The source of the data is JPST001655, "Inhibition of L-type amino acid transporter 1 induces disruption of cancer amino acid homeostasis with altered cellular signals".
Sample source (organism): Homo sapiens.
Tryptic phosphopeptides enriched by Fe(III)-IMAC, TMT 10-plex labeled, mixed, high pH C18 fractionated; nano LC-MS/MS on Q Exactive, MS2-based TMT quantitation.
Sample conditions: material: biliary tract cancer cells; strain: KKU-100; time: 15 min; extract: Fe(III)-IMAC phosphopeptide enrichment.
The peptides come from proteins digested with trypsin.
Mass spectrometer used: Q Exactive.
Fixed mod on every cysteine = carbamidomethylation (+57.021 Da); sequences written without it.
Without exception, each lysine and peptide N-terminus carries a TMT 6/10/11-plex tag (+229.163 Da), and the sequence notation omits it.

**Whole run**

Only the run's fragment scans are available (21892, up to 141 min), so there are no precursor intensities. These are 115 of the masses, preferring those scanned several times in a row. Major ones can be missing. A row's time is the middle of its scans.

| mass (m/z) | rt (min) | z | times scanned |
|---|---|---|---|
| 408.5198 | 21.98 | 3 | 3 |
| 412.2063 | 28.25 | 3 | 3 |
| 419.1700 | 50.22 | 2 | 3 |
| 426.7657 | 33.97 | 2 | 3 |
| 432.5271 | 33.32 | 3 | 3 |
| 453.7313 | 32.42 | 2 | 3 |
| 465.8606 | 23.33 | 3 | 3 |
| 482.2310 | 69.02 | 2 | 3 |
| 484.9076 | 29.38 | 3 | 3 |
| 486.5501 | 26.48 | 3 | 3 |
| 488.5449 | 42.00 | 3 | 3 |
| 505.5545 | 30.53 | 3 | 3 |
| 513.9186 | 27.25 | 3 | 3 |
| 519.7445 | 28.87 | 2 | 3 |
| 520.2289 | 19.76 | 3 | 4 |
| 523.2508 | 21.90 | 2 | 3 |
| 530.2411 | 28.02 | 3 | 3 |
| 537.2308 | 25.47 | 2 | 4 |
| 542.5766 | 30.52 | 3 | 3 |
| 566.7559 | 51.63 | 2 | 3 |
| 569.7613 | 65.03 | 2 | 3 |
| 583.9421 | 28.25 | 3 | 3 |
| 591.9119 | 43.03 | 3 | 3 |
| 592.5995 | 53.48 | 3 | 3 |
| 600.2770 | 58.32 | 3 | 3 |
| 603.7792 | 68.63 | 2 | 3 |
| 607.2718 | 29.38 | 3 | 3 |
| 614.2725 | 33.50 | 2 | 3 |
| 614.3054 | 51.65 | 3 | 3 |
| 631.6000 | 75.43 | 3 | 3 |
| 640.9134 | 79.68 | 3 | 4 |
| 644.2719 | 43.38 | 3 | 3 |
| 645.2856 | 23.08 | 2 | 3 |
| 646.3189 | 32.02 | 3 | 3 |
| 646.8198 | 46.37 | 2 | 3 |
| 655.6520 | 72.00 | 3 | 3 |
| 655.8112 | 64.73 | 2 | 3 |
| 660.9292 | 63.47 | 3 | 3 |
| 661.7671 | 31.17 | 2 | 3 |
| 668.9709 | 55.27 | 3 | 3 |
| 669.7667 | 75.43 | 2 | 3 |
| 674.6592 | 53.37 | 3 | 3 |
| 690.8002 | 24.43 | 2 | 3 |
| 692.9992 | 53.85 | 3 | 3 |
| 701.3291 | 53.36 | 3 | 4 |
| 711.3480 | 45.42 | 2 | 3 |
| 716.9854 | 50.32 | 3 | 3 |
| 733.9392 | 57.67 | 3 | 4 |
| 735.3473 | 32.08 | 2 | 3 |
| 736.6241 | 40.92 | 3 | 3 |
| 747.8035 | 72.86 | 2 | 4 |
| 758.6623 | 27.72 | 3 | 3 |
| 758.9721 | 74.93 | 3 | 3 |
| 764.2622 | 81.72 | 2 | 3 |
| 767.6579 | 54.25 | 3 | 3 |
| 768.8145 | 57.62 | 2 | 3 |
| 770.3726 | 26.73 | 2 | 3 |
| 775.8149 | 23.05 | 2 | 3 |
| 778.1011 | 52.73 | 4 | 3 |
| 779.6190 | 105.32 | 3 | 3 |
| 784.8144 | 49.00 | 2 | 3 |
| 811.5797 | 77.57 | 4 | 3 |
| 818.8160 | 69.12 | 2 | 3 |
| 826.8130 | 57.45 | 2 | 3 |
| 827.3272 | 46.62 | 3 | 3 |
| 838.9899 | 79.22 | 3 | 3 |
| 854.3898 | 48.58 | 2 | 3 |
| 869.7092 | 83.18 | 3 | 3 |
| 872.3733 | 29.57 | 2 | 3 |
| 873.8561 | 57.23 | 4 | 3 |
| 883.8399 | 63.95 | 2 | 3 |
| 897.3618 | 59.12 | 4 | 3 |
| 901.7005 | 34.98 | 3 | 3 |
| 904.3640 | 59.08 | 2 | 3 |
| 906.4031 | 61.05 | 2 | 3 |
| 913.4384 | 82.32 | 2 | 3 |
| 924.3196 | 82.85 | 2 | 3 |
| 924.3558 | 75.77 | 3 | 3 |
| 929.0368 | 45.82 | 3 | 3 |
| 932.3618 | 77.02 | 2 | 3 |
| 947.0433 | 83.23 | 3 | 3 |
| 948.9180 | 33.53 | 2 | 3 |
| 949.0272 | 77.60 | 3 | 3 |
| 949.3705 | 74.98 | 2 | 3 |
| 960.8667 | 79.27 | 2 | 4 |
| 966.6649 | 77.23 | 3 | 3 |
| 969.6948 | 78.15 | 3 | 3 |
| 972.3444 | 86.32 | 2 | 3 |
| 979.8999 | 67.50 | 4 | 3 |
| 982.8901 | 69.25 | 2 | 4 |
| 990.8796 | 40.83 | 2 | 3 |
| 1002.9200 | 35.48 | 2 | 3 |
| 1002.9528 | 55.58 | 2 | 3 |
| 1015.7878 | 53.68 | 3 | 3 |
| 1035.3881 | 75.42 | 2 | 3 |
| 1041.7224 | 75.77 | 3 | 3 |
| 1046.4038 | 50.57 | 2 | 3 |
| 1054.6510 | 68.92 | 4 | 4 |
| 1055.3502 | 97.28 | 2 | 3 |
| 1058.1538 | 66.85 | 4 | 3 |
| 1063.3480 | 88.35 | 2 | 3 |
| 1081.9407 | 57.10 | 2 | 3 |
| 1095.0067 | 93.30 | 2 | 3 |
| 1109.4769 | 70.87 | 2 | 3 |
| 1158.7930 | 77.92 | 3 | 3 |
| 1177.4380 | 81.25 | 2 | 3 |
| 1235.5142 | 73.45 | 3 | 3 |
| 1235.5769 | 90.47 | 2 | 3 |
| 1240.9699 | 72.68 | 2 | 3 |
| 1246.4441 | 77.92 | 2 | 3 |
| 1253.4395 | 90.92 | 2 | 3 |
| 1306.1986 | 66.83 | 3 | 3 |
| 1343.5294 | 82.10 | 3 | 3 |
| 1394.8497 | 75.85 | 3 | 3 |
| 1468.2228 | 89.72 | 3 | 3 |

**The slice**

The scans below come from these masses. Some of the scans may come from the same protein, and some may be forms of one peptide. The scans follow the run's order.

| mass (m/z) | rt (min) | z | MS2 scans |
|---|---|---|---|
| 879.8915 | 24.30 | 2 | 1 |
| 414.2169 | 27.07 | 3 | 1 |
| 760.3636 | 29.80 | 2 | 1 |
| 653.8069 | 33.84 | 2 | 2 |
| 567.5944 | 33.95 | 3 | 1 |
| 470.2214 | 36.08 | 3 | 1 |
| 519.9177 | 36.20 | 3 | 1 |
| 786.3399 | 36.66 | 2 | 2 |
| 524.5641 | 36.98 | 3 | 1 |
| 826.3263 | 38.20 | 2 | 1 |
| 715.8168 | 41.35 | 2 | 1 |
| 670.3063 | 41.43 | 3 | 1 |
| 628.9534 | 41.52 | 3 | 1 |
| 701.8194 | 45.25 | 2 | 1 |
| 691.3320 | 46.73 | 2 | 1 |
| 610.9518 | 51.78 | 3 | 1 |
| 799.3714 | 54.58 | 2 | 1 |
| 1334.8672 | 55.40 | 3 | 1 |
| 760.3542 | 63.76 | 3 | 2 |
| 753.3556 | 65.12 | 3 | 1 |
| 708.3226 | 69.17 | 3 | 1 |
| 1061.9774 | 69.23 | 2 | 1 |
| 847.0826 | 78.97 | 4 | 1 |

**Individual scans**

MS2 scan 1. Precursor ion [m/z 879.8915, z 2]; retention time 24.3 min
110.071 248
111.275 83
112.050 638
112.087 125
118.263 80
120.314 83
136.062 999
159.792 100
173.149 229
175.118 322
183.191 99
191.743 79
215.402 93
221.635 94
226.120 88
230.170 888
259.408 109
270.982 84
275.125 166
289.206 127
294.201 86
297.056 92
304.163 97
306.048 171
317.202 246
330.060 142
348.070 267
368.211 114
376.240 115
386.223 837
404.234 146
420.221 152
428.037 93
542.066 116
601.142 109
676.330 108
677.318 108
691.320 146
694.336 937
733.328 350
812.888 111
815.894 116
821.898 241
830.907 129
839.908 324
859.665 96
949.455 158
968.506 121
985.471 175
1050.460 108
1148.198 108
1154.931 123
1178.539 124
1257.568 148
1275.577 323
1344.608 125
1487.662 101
Match: SS(ph)PGAGPSDHHSASR, probability 95%
Interpreted peaks: y1 175.12, y4 420.22, y6 694.34, y10 1050.46, y12 1178.54, y13 1275.58, b1 317.20, y6-18 676.33, y6-17 677.32, y13-18 1257.57, y14-98 1344.61, b2-98 386.22, a1 289.21, precursor-98^2 830.91, Imm-H 110.07, Imm-R-17 112.09, intact tag 230.17

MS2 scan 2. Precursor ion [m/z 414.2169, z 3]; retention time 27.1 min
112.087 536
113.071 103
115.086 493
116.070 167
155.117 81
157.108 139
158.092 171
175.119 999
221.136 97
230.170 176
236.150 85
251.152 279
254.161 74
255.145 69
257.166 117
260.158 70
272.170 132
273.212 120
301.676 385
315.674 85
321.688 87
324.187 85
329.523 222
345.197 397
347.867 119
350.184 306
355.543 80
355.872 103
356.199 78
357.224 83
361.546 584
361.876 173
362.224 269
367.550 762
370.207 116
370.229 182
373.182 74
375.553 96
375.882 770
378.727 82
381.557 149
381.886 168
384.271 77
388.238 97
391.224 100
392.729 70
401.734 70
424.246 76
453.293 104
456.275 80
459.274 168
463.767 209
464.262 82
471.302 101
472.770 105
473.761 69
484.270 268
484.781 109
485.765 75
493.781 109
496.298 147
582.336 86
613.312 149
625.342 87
Match: DRES(ph)LRR, probability 99%
Interpreted peaks: y1 175.12, b1 345.20, b2^2 251.15, b3^2 315.67, y1-18 157.11, y1-17 158.09, y4-98^2 257.17, y5-98^2 321.69, b2-17 484.27, b3-17 613.31, b4-98^2 350.18, b6-98^2 484.78, precursor-98^3 381.56, Imm-R-17 112.09, intact tag 230.17

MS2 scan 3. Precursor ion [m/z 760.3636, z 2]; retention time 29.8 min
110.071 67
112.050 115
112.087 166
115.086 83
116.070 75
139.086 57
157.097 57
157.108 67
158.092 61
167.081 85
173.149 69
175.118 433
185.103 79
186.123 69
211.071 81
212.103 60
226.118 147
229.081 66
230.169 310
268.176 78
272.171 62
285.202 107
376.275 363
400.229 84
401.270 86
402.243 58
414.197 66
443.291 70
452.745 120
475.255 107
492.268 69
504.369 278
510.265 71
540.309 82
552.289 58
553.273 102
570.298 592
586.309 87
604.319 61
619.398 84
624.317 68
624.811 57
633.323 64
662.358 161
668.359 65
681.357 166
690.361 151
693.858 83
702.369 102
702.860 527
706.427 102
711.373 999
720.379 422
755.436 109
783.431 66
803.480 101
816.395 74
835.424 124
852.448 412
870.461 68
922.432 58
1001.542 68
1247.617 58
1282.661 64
Match: GRGGPES(ph)PPSNR, probability 99%
Interpreted peaks: y1 175.12, y5 570.30, b2 443.29, b6 783.43, y1-18 157.11, y1-17 158.09, y5-18 552.29, y5-17 553.27, y9-98 922.43, b4-17 540.31, b7-98 852.45, b8-98^2 475.26, b11-98 1247.62, b11-98^2 624.32, a6 755.44, precursor-98^2 711.37, int. GGP 212.10, Imm-R-17 112.09, intact tag 230.17

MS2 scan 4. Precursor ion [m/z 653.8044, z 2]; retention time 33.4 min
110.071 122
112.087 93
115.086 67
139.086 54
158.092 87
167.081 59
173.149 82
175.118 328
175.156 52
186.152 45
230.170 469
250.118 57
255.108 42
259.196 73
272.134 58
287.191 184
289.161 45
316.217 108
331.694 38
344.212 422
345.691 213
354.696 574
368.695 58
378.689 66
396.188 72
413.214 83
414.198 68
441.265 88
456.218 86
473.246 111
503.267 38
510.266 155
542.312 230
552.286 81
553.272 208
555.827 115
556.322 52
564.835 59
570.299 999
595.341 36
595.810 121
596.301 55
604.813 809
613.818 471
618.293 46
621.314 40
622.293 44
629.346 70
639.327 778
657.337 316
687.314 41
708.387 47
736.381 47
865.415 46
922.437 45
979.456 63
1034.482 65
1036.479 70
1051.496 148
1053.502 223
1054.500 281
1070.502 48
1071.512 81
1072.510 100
Match: GGPES(ph)PPSNR, probability 98%
Interpreted peaks: y1 175.12, y2 289.16, y4 473.25, b1 287.19, b2 344.21, b3 441.27, y1-17 158.09, y2-17 272.13, y4-17 456.22, y5-18 552.29, y5-17 553.27, y8-98 865.42, y9-98 922.44, b5-98 639.33, b6-98 736.38, a1 259.20, a2 316.22, precursor-98^2 604.81, int. PPSN 396.19, Imm-R-17 112.09, intact tag 230.17

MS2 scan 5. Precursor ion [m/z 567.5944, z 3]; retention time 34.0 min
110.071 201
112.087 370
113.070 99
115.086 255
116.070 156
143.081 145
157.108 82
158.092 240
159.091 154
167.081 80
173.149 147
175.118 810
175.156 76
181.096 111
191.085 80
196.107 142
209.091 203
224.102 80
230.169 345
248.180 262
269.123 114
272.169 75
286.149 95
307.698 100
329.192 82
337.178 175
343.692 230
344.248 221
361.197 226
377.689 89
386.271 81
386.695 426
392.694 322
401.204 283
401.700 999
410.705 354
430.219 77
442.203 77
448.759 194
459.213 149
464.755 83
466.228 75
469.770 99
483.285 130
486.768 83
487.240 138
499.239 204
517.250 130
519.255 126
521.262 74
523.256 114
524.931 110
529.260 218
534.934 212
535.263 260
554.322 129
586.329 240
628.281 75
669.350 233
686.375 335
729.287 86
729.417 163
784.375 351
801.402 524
Match: RGGADDERSS(ph)WR, probability 70% or RGGADDERS(ph)SWR, probability 30%
Interpreted peaks under the best match: y1 175.12, y2 361.20, b1 386.27, b5 686.38, b5^2 343.69, b6 801.40, b6^2 401.20, y1-18 157.11, y1-17 158.09, y3-98 430.22, y4-98 517.25, y5-98^2 337.18, y6-98^2 401.70, y7-98^2 459.21, b3-17 483.29, b4-17 554.32, b5-17 669.35, b6-17 784.38, b6-17^2 392.69, b8-17^2 535.26, precursor-98^3 534.93, int. ER 286.15, Imm-R-17 112.09, Imm-W 159.09, intact tag 230.17

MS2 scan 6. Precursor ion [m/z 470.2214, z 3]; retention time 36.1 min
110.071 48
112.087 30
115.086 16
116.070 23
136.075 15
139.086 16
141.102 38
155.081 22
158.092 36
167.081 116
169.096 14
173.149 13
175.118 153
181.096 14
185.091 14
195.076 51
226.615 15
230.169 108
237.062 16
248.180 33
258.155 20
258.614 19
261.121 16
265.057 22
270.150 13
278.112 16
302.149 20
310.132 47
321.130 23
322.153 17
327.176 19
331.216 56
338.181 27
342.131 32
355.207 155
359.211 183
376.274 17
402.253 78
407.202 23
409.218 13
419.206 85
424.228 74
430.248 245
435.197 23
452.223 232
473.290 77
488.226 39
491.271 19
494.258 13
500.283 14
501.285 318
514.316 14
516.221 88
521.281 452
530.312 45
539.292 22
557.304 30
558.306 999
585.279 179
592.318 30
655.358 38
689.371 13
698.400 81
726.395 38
Match: EAAGPAPS(ph)PM(ox)R, probability 99%
Interpreted peaks: y1 175.12, y2 322.15, y3 419.21, y5^2 342.13, b1 359.21, b2 430.25, b3 501.29, b4 558.31, b5 655.36, b6 726.40, y1-17 158.09, y2-64 258.16, y3-64 355.21, y4-98 488.23, y5-98 585.28, y5-64^2 310.13, a1 331.22, a2 402.25, a3 473.29, a4 530.31, a6 698.40, int. PA-28 141.10, int. GP 155.08, int. PA 169.10, int. PS(ph)-28 237.06, int. PS(ph) 265.06, Imm-R-17 112.09, intact tag 230.17

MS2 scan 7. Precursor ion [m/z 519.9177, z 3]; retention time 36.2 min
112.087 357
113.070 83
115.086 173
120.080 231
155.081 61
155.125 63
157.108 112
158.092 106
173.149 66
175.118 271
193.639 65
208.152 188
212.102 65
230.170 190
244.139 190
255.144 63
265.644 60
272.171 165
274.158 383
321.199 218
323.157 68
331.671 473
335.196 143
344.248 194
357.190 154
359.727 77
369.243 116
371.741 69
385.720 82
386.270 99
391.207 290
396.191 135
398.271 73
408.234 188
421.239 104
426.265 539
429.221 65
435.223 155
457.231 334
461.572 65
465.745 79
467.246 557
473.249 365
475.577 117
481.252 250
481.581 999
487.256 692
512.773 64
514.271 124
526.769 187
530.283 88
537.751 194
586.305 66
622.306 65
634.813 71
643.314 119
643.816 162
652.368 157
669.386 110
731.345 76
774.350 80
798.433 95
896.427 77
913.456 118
Match: RGPEEDRFS(ph)R, probability 99%
Interpreted peaks: y1 175.12, b1 386.27, b1^2 193.64, b4 669.39, b4^2 335.20, b5 798.43, b6 913.46, b6^2 457.23, y1-18 157.11, y1-17 158.09, y2-98 244.14, y3-98 391.21, y4-98^2 274.16, y5-98^2 331.67, y6-98^2 396.19, y9-98^2 537.75, b2-17 426.27, b6-17 896.43, b7-17^2 526.77, precursor-98^3 487.26, int. GP 155.08, Imm-R-17 112.09, Imm-F 120.08, intact tag 230.17

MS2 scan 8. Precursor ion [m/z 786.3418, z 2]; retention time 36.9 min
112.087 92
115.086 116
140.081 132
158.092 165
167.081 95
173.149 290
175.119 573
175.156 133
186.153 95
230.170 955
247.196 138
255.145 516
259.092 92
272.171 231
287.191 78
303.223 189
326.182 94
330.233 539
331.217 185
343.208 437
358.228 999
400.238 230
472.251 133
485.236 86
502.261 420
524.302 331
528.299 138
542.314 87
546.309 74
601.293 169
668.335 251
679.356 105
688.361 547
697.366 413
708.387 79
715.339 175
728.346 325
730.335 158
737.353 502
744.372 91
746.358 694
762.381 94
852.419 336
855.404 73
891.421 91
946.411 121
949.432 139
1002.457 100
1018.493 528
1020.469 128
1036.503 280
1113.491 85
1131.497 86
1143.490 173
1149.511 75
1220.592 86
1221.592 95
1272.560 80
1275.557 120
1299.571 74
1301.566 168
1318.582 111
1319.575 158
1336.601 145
Match: TS(ph)QSEEEEAPR, probability 85% or TSQS(ph)EEEEAPR, probability 10%
Interpreted peaks under the best match: y1 175.12, y2 272.17, y3 343.21, y4 472.25, y5 601.29, y6 730.34, y8 946.41, b1 331.22, y1-17 158.09, y2-17 255.15, y3-17 326.18, y10-98 1143.49, b2-98 400.24, b3-98 528.30, b5-98 744.37, b7-98 1002.46, b8-98 1131.50, a1 303.22, precursor-98^2 737.35, Imm-R-17 112.09, intact tag 230.17

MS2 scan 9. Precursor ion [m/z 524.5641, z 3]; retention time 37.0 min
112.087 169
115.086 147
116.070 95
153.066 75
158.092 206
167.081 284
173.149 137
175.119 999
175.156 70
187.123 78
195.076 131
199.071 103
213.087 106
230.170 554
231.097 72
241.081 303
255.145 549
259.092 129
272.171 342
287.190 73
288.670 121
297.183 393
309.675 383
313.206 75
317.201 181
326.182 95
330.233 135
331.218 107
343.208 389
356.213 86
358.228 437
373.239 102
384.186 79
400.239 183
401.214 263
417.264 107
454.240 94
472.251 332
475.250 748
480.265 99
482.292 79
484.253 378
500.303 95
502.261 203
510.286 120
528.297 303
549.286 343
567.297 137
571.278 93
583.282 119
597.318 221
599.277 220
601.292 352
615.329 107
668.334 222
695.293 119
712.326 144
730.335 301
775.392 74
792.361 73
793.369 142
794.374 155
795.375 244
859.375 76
Same neutral mass as scan 8, in a different charge state and at about the same time. The peaks in common include scan 8's b1, y1, y2, y3, y4, y5 and y6.
Match: TS(ph)QSEEEEAPR, probability 95%
Interpreted peaks: y1 175.12, y2 272.17, y3 343.21, y4 472.25, y5 601.29, y6 730.34, y7 859.38, b1 331.22, y1-17 158.09, y2-17 255.15, y3-17 326.18, y4-18 454.24, y5-18 583.28, y6-18 712.33, b2-98 400.24, b3-98 528.30, b4-98 615.33, b4-18 695.29, Imm-R-17 112.09, intact tag 230.17

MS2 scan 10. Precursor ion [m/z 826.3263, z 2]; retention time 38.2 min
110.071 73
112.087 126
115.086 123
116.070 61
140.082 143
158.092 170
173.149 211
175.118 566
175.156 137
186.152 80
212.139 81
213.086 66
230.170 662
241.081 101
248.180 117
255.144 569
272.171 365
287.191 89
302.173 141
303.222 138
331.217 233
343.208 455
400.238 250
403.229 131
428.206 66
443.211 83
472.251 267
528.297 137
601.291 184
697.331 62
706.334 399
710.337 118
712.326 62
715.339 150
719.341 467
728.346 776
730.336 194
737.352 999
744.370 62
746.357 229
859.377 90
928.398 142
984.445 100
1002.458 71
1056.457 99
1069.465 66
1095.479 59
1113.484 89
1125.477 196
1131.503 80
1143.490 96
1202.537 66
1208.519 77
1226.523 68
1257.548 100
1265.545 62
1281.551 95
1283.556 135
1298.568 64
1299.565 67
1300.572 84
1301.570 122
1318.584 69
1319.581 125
Compared with scan 9, this peptide measures about 79.97 Da heavier. The peaks in common include that scan's b1, y1, y2, y3, y4, y5, y6 and y7.
Match: TS(ph)QS(ph)EEEEAPR, probability 95% or T(ph)SQS(ph)EEEEAPR, probability 5%
Interpreted peaks under the best match: y1 175.12, y2 272.17, y3 343.21, y4 472.25, y5 601.29, y6 730.34, y7 859.38, b1 331.22, y1-17 158.09, y2-17 255.14, y6-18 712.33, y8-98 928.40, y9-98 1056.46, b2-98 400.24, b3-98 528.30, a1 303.22, Imm-R-17 112.09, intact tag 230.17

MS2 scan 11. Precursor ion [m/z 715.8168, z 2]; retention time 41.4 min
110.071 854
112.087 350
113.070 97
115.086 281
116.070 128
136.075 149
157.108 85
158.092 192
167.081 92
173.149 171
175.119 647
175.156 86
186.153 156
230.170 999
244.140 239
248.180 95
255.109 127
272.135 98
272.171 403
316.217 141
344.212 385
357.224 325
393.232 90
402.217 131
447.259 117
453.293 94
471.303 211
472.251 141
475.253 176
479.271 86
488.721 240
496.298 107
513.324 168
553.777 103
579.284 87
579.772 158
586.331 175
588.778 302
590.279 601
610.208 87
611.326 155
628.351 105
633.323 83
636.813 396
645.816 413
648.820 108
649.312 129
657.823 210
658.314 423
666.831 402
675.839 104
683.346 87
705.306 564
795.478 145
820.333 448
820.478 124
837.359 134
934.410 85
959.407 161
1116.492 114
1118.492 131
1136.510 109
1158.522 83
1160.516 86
Match: NMDDDRLS(ph)R, probability 99%
Interpreted peaks: y1 175.12, b1 344.21, b2 475.25, b3 590.28, b4 705.31, b5 820.33, b6^2 488.72, y1-18 157.11, y1-17 158.09, y2-98 244.14, y3-98 357.22, y4-98 513.32, y5-98 628.35, b6-17 959.41, b8-98^2 579.77, a1 316.22, a2 447.26, precursor-98^2 666.83, Imm-R-17 112.09, intact tag 230.17

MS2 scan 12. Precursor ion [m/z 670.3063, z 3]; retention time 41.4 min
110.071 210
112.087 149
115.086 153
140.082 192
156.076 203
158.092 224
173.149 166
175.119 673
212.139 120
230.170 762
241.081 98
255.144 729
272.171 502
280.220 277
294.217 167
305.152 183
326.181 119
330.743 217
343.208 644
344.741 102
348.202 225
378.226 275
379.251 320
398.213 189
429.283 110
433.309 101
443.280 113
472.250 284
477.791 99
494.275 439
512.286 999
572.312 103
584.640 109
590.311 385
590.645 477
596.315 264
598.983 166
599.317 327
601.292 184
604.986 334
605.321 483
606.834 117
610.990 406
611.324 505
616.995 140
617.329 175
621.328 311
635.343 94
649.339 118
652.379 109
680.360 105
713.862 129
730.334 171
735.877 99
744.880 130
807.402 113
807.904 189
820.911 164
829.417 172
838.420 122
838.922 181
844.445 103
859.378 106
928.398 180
Compared with scan 10, the neutral mass is about 357.26 Da heavier. The peaks in common include that scan's y1, y2, y3, y4, y5, y6 and y7.
Match: KTS(ph)QS(ph)EEEEAPR, probability 95%
Interpreted peaks: y1 175.12, y2 272.17, y3 343.21, y4 472.25, y5 601.29, y6 730.33, y7 859.38, b1^2 294.22, b2^2 344.74, y1-17 158.09, y2-17 255.14, y3-17 326.18, y8-98 928.40, b3-98^2 379.25, b4-98^2 443.28, Imm-R-17 112.09, intact tag 230.17

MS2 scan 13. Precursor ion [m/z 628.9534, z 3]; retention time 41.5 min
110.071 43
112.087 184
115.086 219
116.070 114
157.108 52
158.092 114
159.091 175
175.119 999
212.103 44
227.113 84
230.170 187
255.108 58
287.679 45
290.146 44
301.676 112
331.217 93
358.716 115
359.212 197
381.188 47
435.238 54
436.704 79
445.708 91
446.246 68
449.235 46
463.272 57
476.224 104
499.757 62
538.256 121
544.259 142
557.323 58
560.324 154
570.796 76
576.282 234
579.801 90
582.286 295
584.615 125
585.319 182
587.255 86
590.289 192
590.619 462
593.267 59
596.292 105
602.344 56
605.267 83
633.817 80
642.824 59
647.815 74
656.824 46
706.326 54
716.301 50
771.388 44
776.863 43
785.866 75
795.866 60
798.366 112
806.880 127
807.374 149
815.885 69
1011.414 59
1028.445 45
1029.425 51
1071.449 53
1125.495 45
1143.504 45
Match: ESRPS(ph)EEREWDR, probability 99%
Interpreted peaks: y1 175.12, y2 290.15, y3 476.22, y4 605.27, y5^2 381.19, y6^2 445.71, b1 359.21, b2 446.25, b3 602.34, b3^2 301.68, y1-18 157.11, y1-17 158.09, y4-18 587.26, y6-18^2 436.70, y9-98^2 593.27, b3-17 585.32, b6-98^2 449.24, b11-98^2 806.88, a1 331.22, precursor-98^3 596.29, Imm-R-17 112.09, Imm-W 159.09, intact tag 230.17

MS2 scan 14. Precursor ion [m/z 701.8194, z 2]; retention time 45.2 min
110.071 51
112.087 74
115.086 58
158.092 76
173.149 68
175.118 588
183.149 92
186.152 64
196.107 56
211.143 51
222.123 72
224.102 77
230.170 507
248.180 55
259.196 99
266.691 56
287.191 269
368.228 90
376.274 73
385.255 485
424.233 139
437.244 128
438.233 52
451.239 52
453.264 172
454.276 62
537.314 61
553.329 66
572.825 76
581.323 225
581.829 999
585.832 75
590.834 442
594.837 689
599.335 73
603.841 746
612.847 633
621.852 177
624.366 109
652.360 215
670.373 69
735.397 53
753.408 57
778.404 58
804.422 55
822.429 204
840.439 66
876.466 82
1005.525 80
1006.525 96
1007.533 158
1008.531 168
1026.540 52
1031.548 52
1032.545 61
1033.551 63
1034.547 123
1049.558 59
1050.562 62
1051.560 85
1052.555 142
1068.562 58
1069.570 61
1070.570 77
Match: GPS(ph)QATS(ph)PIR, probability 65% or GPSQAT(ph)S(ph)PIR, probability 30%
Interpreted peaks under the best match: y1 175.12, y3 385.26, b1 287.19, y1-17 158.09, y3-17 368.23, y4-98 454.28, b3-98 453.26, b4-98 581.32, b5-98 652.36, b6-98 753.41, a1 259.20, Imm-R-17 112.09, intact tag 230.17

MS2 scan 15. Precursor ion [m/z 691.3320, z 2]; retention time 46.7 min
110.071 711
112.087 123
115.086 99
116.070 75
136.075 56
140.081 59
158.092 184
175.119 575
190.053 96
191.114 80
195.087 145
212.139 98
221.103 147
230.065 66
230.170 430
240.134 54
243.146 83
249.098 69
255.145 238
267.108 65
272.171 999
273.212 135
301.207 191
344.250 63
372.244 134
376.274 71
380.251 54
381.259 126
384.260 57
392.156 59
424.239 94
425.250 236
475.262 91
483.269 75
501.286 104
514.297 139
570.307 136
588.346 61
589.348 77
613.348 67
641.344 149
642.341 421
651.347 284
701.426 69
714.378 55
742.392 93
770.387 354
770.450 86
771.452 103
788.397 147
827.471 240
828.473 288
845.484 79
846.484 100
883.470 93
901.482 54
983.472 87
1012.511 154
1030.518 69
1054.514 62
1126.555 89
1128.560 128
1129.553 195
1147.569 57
Match: AAES(ph)AEIEPR, probability 99%
Interpreted peaks: y1 175.12, y2 272.17, y4 514.30, y6 714.38, b1 301.21, b2 372.24, b3 501.29, y1-17 158.09, y2-17 255.15, y9-98 983.47, b4-98 570.31, b5-98 641.34, b6-98 770.39, b7-98 883.47, b8-98 1012.51, a1 273.21, a2 344.25, precursor-98^2 642.34, Imm-R-17 112.09, intact tag 230.17

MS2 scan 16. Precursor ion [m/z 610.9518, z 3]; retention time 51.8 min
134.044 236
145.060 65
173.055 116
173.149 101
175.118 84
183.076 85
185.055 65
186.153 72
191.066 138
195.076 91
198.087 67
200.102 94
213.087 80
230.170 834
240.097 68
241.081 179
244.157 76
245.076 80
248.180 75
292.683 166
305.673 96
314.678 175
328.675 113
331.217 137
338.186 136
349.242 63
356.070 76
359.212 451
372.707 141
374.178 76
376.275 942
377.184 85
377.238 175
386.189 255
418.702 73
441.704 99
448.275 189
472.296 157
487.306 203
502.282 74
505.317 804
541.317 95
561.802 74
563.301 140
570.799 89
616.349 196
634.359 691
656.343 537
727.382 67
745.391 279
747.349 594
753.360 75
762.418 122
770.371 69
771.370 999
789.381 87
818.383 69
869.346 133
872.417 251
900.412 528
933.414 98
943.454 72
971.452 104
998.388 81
Match: unidentified

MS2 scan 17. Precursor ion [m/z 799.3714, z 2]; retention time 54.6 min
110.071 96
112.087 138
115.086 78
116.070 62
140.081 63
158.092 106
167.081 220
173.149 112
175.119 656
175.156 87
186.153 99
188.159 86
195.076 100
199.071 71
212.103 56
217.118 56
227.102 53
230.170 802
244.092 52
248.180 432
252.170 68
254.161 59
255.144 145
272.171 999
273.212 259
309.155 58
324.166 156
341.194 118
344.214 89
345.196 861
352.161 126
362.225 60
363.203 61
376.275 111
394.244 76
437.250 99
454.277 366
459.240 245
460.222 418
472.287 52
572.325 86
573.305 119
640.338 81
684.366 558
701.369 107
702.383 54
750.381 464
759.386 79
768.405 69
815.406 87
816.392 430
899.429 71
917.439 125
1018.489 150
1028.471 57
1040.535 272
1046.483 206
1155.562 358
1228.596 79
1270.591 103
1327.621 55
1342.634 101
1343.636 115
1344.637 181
Match: N(deam)DLQDT(ph)EISPR, probability 85%
Interpreted peaks: y1 175.12, y2 272.17, y4 472.29, b1 345.20, b2 460.22, b3 573.31, b4 701.37, b5 816.39, y1-17 158.09, y2-18 254.16, y2-17 255.14, y3-18 341.19, y4-18 454.28, y6-98 684.37, y9-98 1040.54, y10-98 1155.56, b6-98 899.43, b7-98 1028.47, b9-98 1228.60, precursor-98^2 750.38, int. QD 244.09, Imm-R-17 112.09, intact tag 230.17

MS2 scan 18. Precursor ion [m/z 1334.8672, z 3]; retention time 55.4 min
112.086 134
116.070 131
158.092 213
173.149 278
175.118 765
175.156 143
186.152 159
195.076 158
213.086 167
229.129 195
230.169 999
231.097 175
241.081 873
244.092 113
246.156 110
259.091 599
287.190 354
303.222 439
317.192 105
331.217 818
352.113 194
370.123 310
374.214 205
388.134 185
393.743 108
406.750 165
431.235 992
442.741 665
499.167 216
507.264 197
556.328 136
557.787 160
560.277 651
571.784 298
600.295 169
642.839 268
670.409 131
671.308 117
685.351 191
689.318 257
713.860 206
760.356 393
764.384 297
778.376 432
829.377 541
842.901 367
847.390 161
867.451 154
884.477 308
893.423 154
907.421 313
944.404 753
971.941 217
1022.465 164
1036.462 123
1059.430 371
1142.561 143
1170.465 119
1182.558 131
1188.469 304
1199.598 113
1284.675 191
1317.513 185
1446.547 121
Match: TPQRGDEEGLGGEEEEEEEEEEEDDS(ph)AEEGGAAR, probability 99%
Interpreted peaks: y1 175.12, y2 246.16, y3 317.19, y4 374.21, y5 431.24, y6 560.28, y7 689.32, y8 760.36, b1 331.22, b3 556.33, b6 884.48, b6^2 442.74, b7^2 507.26, b8 1142.56, b8^2 571.78, b9^2 600.30, b11^2 685.35, b12^2 713.86, b13^2 778.38, b14^2 842.90, b15^2 907.42, b16^2 971.94, b17^2 1036.46, y1-17 158.09, y2-17 229.13, y7-18 671.31, y9-98 829.38, y10-98 944.40, y11-98 1059.43, y12-98 1188.47, y13-98 1317.51, y14-98 1446.55, b6-17 867.45, b9-17 1182.56, a1 303.22, int. EE-28 231.10, int. EE-18 241.08, int. GGE 244.09, int. EE 259.09, int. EEE-18 370.12, int. EEE 388.13, Imm-R-17 112.09, intact tag 230.17

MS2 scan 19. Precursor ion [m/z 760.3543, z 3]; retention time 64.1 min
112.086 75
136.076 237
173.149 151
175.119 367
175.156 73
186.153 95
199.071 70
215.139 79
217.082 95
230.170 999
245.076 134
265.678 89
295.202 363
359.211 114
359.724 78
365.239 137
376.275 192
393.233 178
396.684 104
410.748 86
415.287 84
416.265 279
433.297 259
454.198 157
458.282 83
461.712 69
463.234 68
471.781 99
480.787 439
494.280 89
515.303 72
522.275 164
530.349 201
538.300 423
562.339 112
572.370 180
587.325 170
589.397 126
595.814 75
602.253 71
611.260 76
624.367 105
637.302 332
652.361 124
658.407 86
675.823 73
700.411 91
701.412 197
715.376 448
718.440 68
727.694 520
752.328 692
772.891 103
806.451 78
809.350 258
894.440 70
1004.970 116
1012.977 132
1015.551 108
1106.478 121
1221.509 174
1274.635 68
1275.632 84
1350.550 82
Match: YEDDGIS(ph)DDEIEGKR, probability 99%
Interpreted peaks: y1 175.12, y3 589.40, y3^2 295.20, y4 718.44, y4^2 359.72, y5^2 416.27, y6^2 480.79, y7^2 538.30, y8^2 595.81, b1 393.23, b2 522.28, b3 637.30, b4 752.33, b5 809.35, y3-17 572.37, y4-17 701.41, y6-18^2 471.78, y11-98^2 715.38, y12-98^2 772.89, b8-98 1106.48, b9-98 1221.51, b10-98 1350.55, a1 365.24, a2 494.28, precursor-98^3 727.69, int. ED-28 217.08, int. ED 245.08, int. GK 415.29, Imm-R-17 112.09, Imm-Y 136.08, intact tag 230.17

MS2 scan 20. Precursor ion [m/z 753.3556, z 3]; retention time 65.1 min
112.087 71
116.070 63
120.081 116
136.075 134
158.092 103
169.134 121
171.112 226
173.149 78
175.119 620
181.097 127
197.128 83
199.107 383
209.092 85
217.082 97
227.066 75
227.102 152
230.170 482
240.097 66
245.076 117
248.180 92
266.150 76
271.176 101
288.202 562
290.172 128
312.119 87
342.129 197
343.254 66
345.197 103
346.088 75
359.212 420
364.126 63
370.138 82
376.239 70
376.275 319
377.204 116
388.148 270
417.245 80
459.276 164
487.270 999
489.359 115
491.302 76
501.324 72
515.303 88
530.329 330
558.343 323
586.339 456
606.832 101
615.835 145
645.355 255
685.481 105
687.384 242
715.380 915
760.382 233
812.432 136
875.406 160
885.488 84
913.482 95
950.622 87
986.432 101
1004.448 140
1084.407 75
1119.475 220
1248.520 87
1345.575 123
Match: EQVEPTPEDEDDDIELR, probability 99%
Interpreted peaks: y1 175.12, y2 288.20, y3 417.25, y4 530.33, y5 645.36, y6 760.38, y7 875.41, y8 1004.45, y9 1119.48, y10 1248.52, y11 1345.58, b1 359.21, b2 487.27, b3 586.34, b4 715.38, b5 812.43, b6 913.48, y1-17 158.09, y2-17 271.18, y8-18 986.43, a2 459.28, a3 558.34, a4 687.38, a6 885.49, int. PT-28 171.11, int. PT-18 181.10, int. PT 199.11, int. EP-18 209.09, int. ED-28 217.08, int. ED-18 227.07, int. EP 227.10, int. ED 245.08, int. PED 342.13, int. DDD 346.09, Imm-R-17 112.09, intact tag 230.17

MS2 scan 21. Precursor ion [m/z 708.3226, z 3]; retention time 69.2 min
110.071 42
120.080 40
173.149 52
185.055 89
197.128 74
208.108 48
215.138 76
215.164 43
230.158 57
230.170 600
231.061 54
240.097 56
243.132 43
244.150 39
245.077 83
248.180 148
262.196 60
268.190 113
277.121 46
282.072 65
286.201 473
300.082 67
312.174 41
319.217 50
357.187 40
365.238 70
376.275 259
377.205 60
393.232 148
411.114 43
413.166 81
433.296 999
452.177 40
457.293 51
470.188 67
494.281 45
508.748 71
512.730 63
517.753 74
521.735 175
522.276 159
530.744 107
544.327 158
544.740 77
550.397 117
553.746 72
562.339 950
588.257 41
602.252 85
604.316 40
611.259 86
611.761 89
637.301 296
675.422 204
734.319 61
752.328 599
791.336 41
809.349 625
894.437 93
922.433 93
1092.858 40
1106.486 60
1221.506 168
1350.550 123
Relative to scan 19, this peptide measures about 156.10 Da lighter. Shared peaks include scan 19's b1, b2, b3, b4 and b5. Moved by the same mass: that scan's y3 to 433.30 (y2 here), y4 to 562.34 (y3 here).
Match: YEDDGIS(ph)DDEIEGK, probability 99%
Interpreted peaks: y1 376.28, y2 433.30, y3 562.34, y4 675.42, b1 393.23, b2 522.28, b3 637.30, b4 752.33, b5 809.35, b6 922.43, y3-18 544.33, b4-18 734.32, b5-18 791.34, b8-98 1106.49, b9-98 1221.51, b10-98 1350.55, a1 365.24, a2 494.28, a6 894.44, int. EI-28 215.14, int. DD 231.06, int. EI 243.13, int. ED 245.08, intact tag 230.17

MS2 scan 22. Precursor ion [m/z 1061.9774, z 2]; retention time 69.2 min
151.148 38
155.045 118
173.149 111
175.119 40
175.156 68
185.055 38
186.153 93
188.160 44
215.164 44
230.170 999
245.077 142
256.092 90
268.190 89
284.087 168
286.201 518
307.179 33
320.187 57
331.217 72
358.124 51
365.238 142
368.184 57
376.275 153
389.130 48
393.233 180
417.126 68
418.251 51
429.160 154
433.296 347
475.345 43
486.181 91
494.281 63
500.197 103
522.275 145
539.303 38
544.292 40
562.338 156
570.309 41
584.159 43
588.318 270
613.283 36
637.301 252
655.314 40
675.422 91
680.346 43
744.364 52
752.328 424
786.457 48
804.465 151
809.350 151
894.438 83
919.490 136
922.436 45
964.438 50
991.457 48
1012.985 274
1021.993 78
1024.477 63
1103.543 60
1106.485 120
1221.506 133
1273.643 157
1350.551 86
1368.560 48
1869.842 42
Same neutral mass as scan 21, at another charge and at about the same time. Recurring here: that scan's b3, b4, b5, b6, y1, y2, y3 and y4.
Match: YEDDGIS(ph)DDEIEGK, probability 99%
Interpreted peaks: y1 376.28, y2 433.30, y3 562.34, y4 675.42, y5 804.47, y6 919.49, b1 393.23, b2 522.28, b3 637.30, b4 752.33, b5 809.35, b6 922.44, y5-18 786.46, y8-98 1103.54, y10-98 1273.64, b7-98 991.46, b8-98 1106.49, b9-98 1221.51, b10-98 1350.55, a1 365.24, a2 494.28, a6 894.44, precursor-98^2 1012.99, int. ED 245.08, int. EDDG 417.13, intact tag 230.17

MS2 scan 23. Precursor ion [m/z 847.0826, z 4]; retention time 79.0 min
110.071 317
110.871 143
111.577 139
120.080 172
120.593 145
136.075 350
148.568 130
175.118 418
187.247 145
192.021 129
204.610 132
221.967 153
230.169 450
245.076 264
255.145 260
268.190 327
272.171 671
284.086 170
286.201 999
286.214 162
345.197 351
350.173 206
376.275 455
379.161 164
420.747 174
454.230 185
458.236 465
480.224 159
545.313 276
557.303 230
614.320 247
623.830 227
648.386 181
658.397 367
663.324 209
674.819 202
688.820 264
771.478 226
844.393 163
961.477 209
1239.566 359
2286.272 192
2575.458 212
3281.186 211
Match: DFLSGPDYDHVTGS(ph)DS(ph)EDEDEEVGEPR, probability 40% or DFLSGPDYDHVT(ph)GSDS(ph)EDEDEEVGEPR, probability 25% or DFLSGPDYDHVT(ph)GS(ph)DSEDEDEEVGEPR, probability 25%
Interpreted peaks under the best match: y1 175.12, y2 272.17, y4 458.24, y5 557.30, b1 345.20, b7 961.48, b9 1239.57, b10^2 688.82, y2-17 255.15, Imm-H 110.07, Imm-F 120.08, Imm-Y 136.08, intact tag 230.17

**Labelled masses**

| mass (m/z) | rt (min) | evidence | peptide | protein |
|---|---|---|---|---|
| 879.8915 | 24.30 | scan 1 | SS(ph)PGAGPSDHHSASR | KDM2A |
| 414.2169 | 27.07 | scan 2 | DRES(ph)LRR | EIF3A |
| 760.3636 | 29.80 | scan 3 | GRGGPES(ph)PPSNR | SYDE1 |
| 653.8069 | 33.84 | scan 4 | GGPES(ph)PPSNR | SYDE1 |
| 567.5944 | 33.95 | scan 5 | RGGADDERSS(ph)WR (site uncertain) | EIF3A |
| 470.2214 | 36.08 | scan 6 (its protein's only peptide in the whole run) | EAAGPAPS(ph)PM(ox)R | CDC20 (rests on one peptide) |
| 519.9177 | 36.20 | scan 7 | RGPEEDRFS(ph)R | EIF3A |
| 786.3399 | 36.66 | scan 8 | TS(ph)QSEEEEAPR (site uncertain) | MICAL3 |
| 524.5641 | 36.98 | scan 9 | TS(ph)QSEEEEAPR | MICAL3 |
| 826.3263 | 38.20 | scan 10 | TS(ph)QS(ph)EEEEAPR (site uncertain) | MICAL3 |
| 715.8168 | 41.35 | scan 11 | NMDDDRLS(ph)R | EIF3A |
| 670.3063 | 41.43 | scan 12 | KTS(ph)QS(ph)EEEEAPR | MICAL3 |
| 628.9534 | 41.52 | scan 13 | ESRPS(ph)EEREWDR | EIF3A |
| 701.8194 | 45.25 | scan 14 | GPS(ph)QATS(ph)PIR (site uncertain) | MICAL3 |
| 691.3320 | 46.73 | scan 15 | AAES(ph)AEIEPR | RAD18 |
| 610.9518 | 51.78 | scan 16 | unknown | - |
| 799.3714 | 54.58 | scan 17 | N(deam)DLQDT(ph)EISPR | RAD18 |
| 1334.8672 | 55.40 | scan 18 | TPQRGDEEGLGGEEEEEEEEEEEDDS(ph)AEEGGAAR | KDM2A |
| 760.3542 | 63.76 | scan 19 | YEDDGIS(ph)DDEIEGKR | KDM2A |
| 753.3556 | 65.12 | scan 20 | EQVEPTPEDEDDDIELR | PEG10 (or a close relative) |
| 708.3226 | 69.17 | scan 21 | YEDDGIS(ph)DDEIEGK | KDM2A |
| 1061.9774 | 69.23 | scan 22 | YEDDGIS(ph)DDEIEGK | KDM2A |
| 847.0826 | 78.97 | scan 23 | DFLSGPDYDHVTGS(ph)DS(ph)EDEDEEVGEPR (site uncertain) | SYDE1 |

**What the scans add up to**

- Scans 1, 18, 19, 21 and 22: 4 peptides of Lysine-specific demethylase 2A (KDM2A, Q9Y2K7). These scans cover residues 22-36, 739-753 and 844-877 of its 1162 residues.
- Scans 2, 5, 7, 11 and 13: 5 peptides of Eukaryotic translation initiation factor 3 subunit A (EIF3A, Q14152). These scans cover residues 970-979, 1050-1061, 1142-1150, 1194-1205 and 1361-1367 of its 1382 residues.
- Scans 3, 4 and 23: 3 peptides of Rho GTPase-activating protein SYDE1 (SYDE1, Q6ZW31). These scans cover residues 639-650 and 668-694 of its 735 residues.
- Scans 8, 9, 10, 12 and 14: 3 peptides of [F-actin]-monooxygenase MICAL3 (MICAL3, Q7RTP6). These scans cover residues 683-694 and 1150-1159 of its 2002 residues.
- Scans 15 and 17: 2 peptides of E3 ubiquitin-protein ligase RAD18 (RAD18, Q9NS91). These scans cover residues 463-473 and 480-489 of its 495 residues.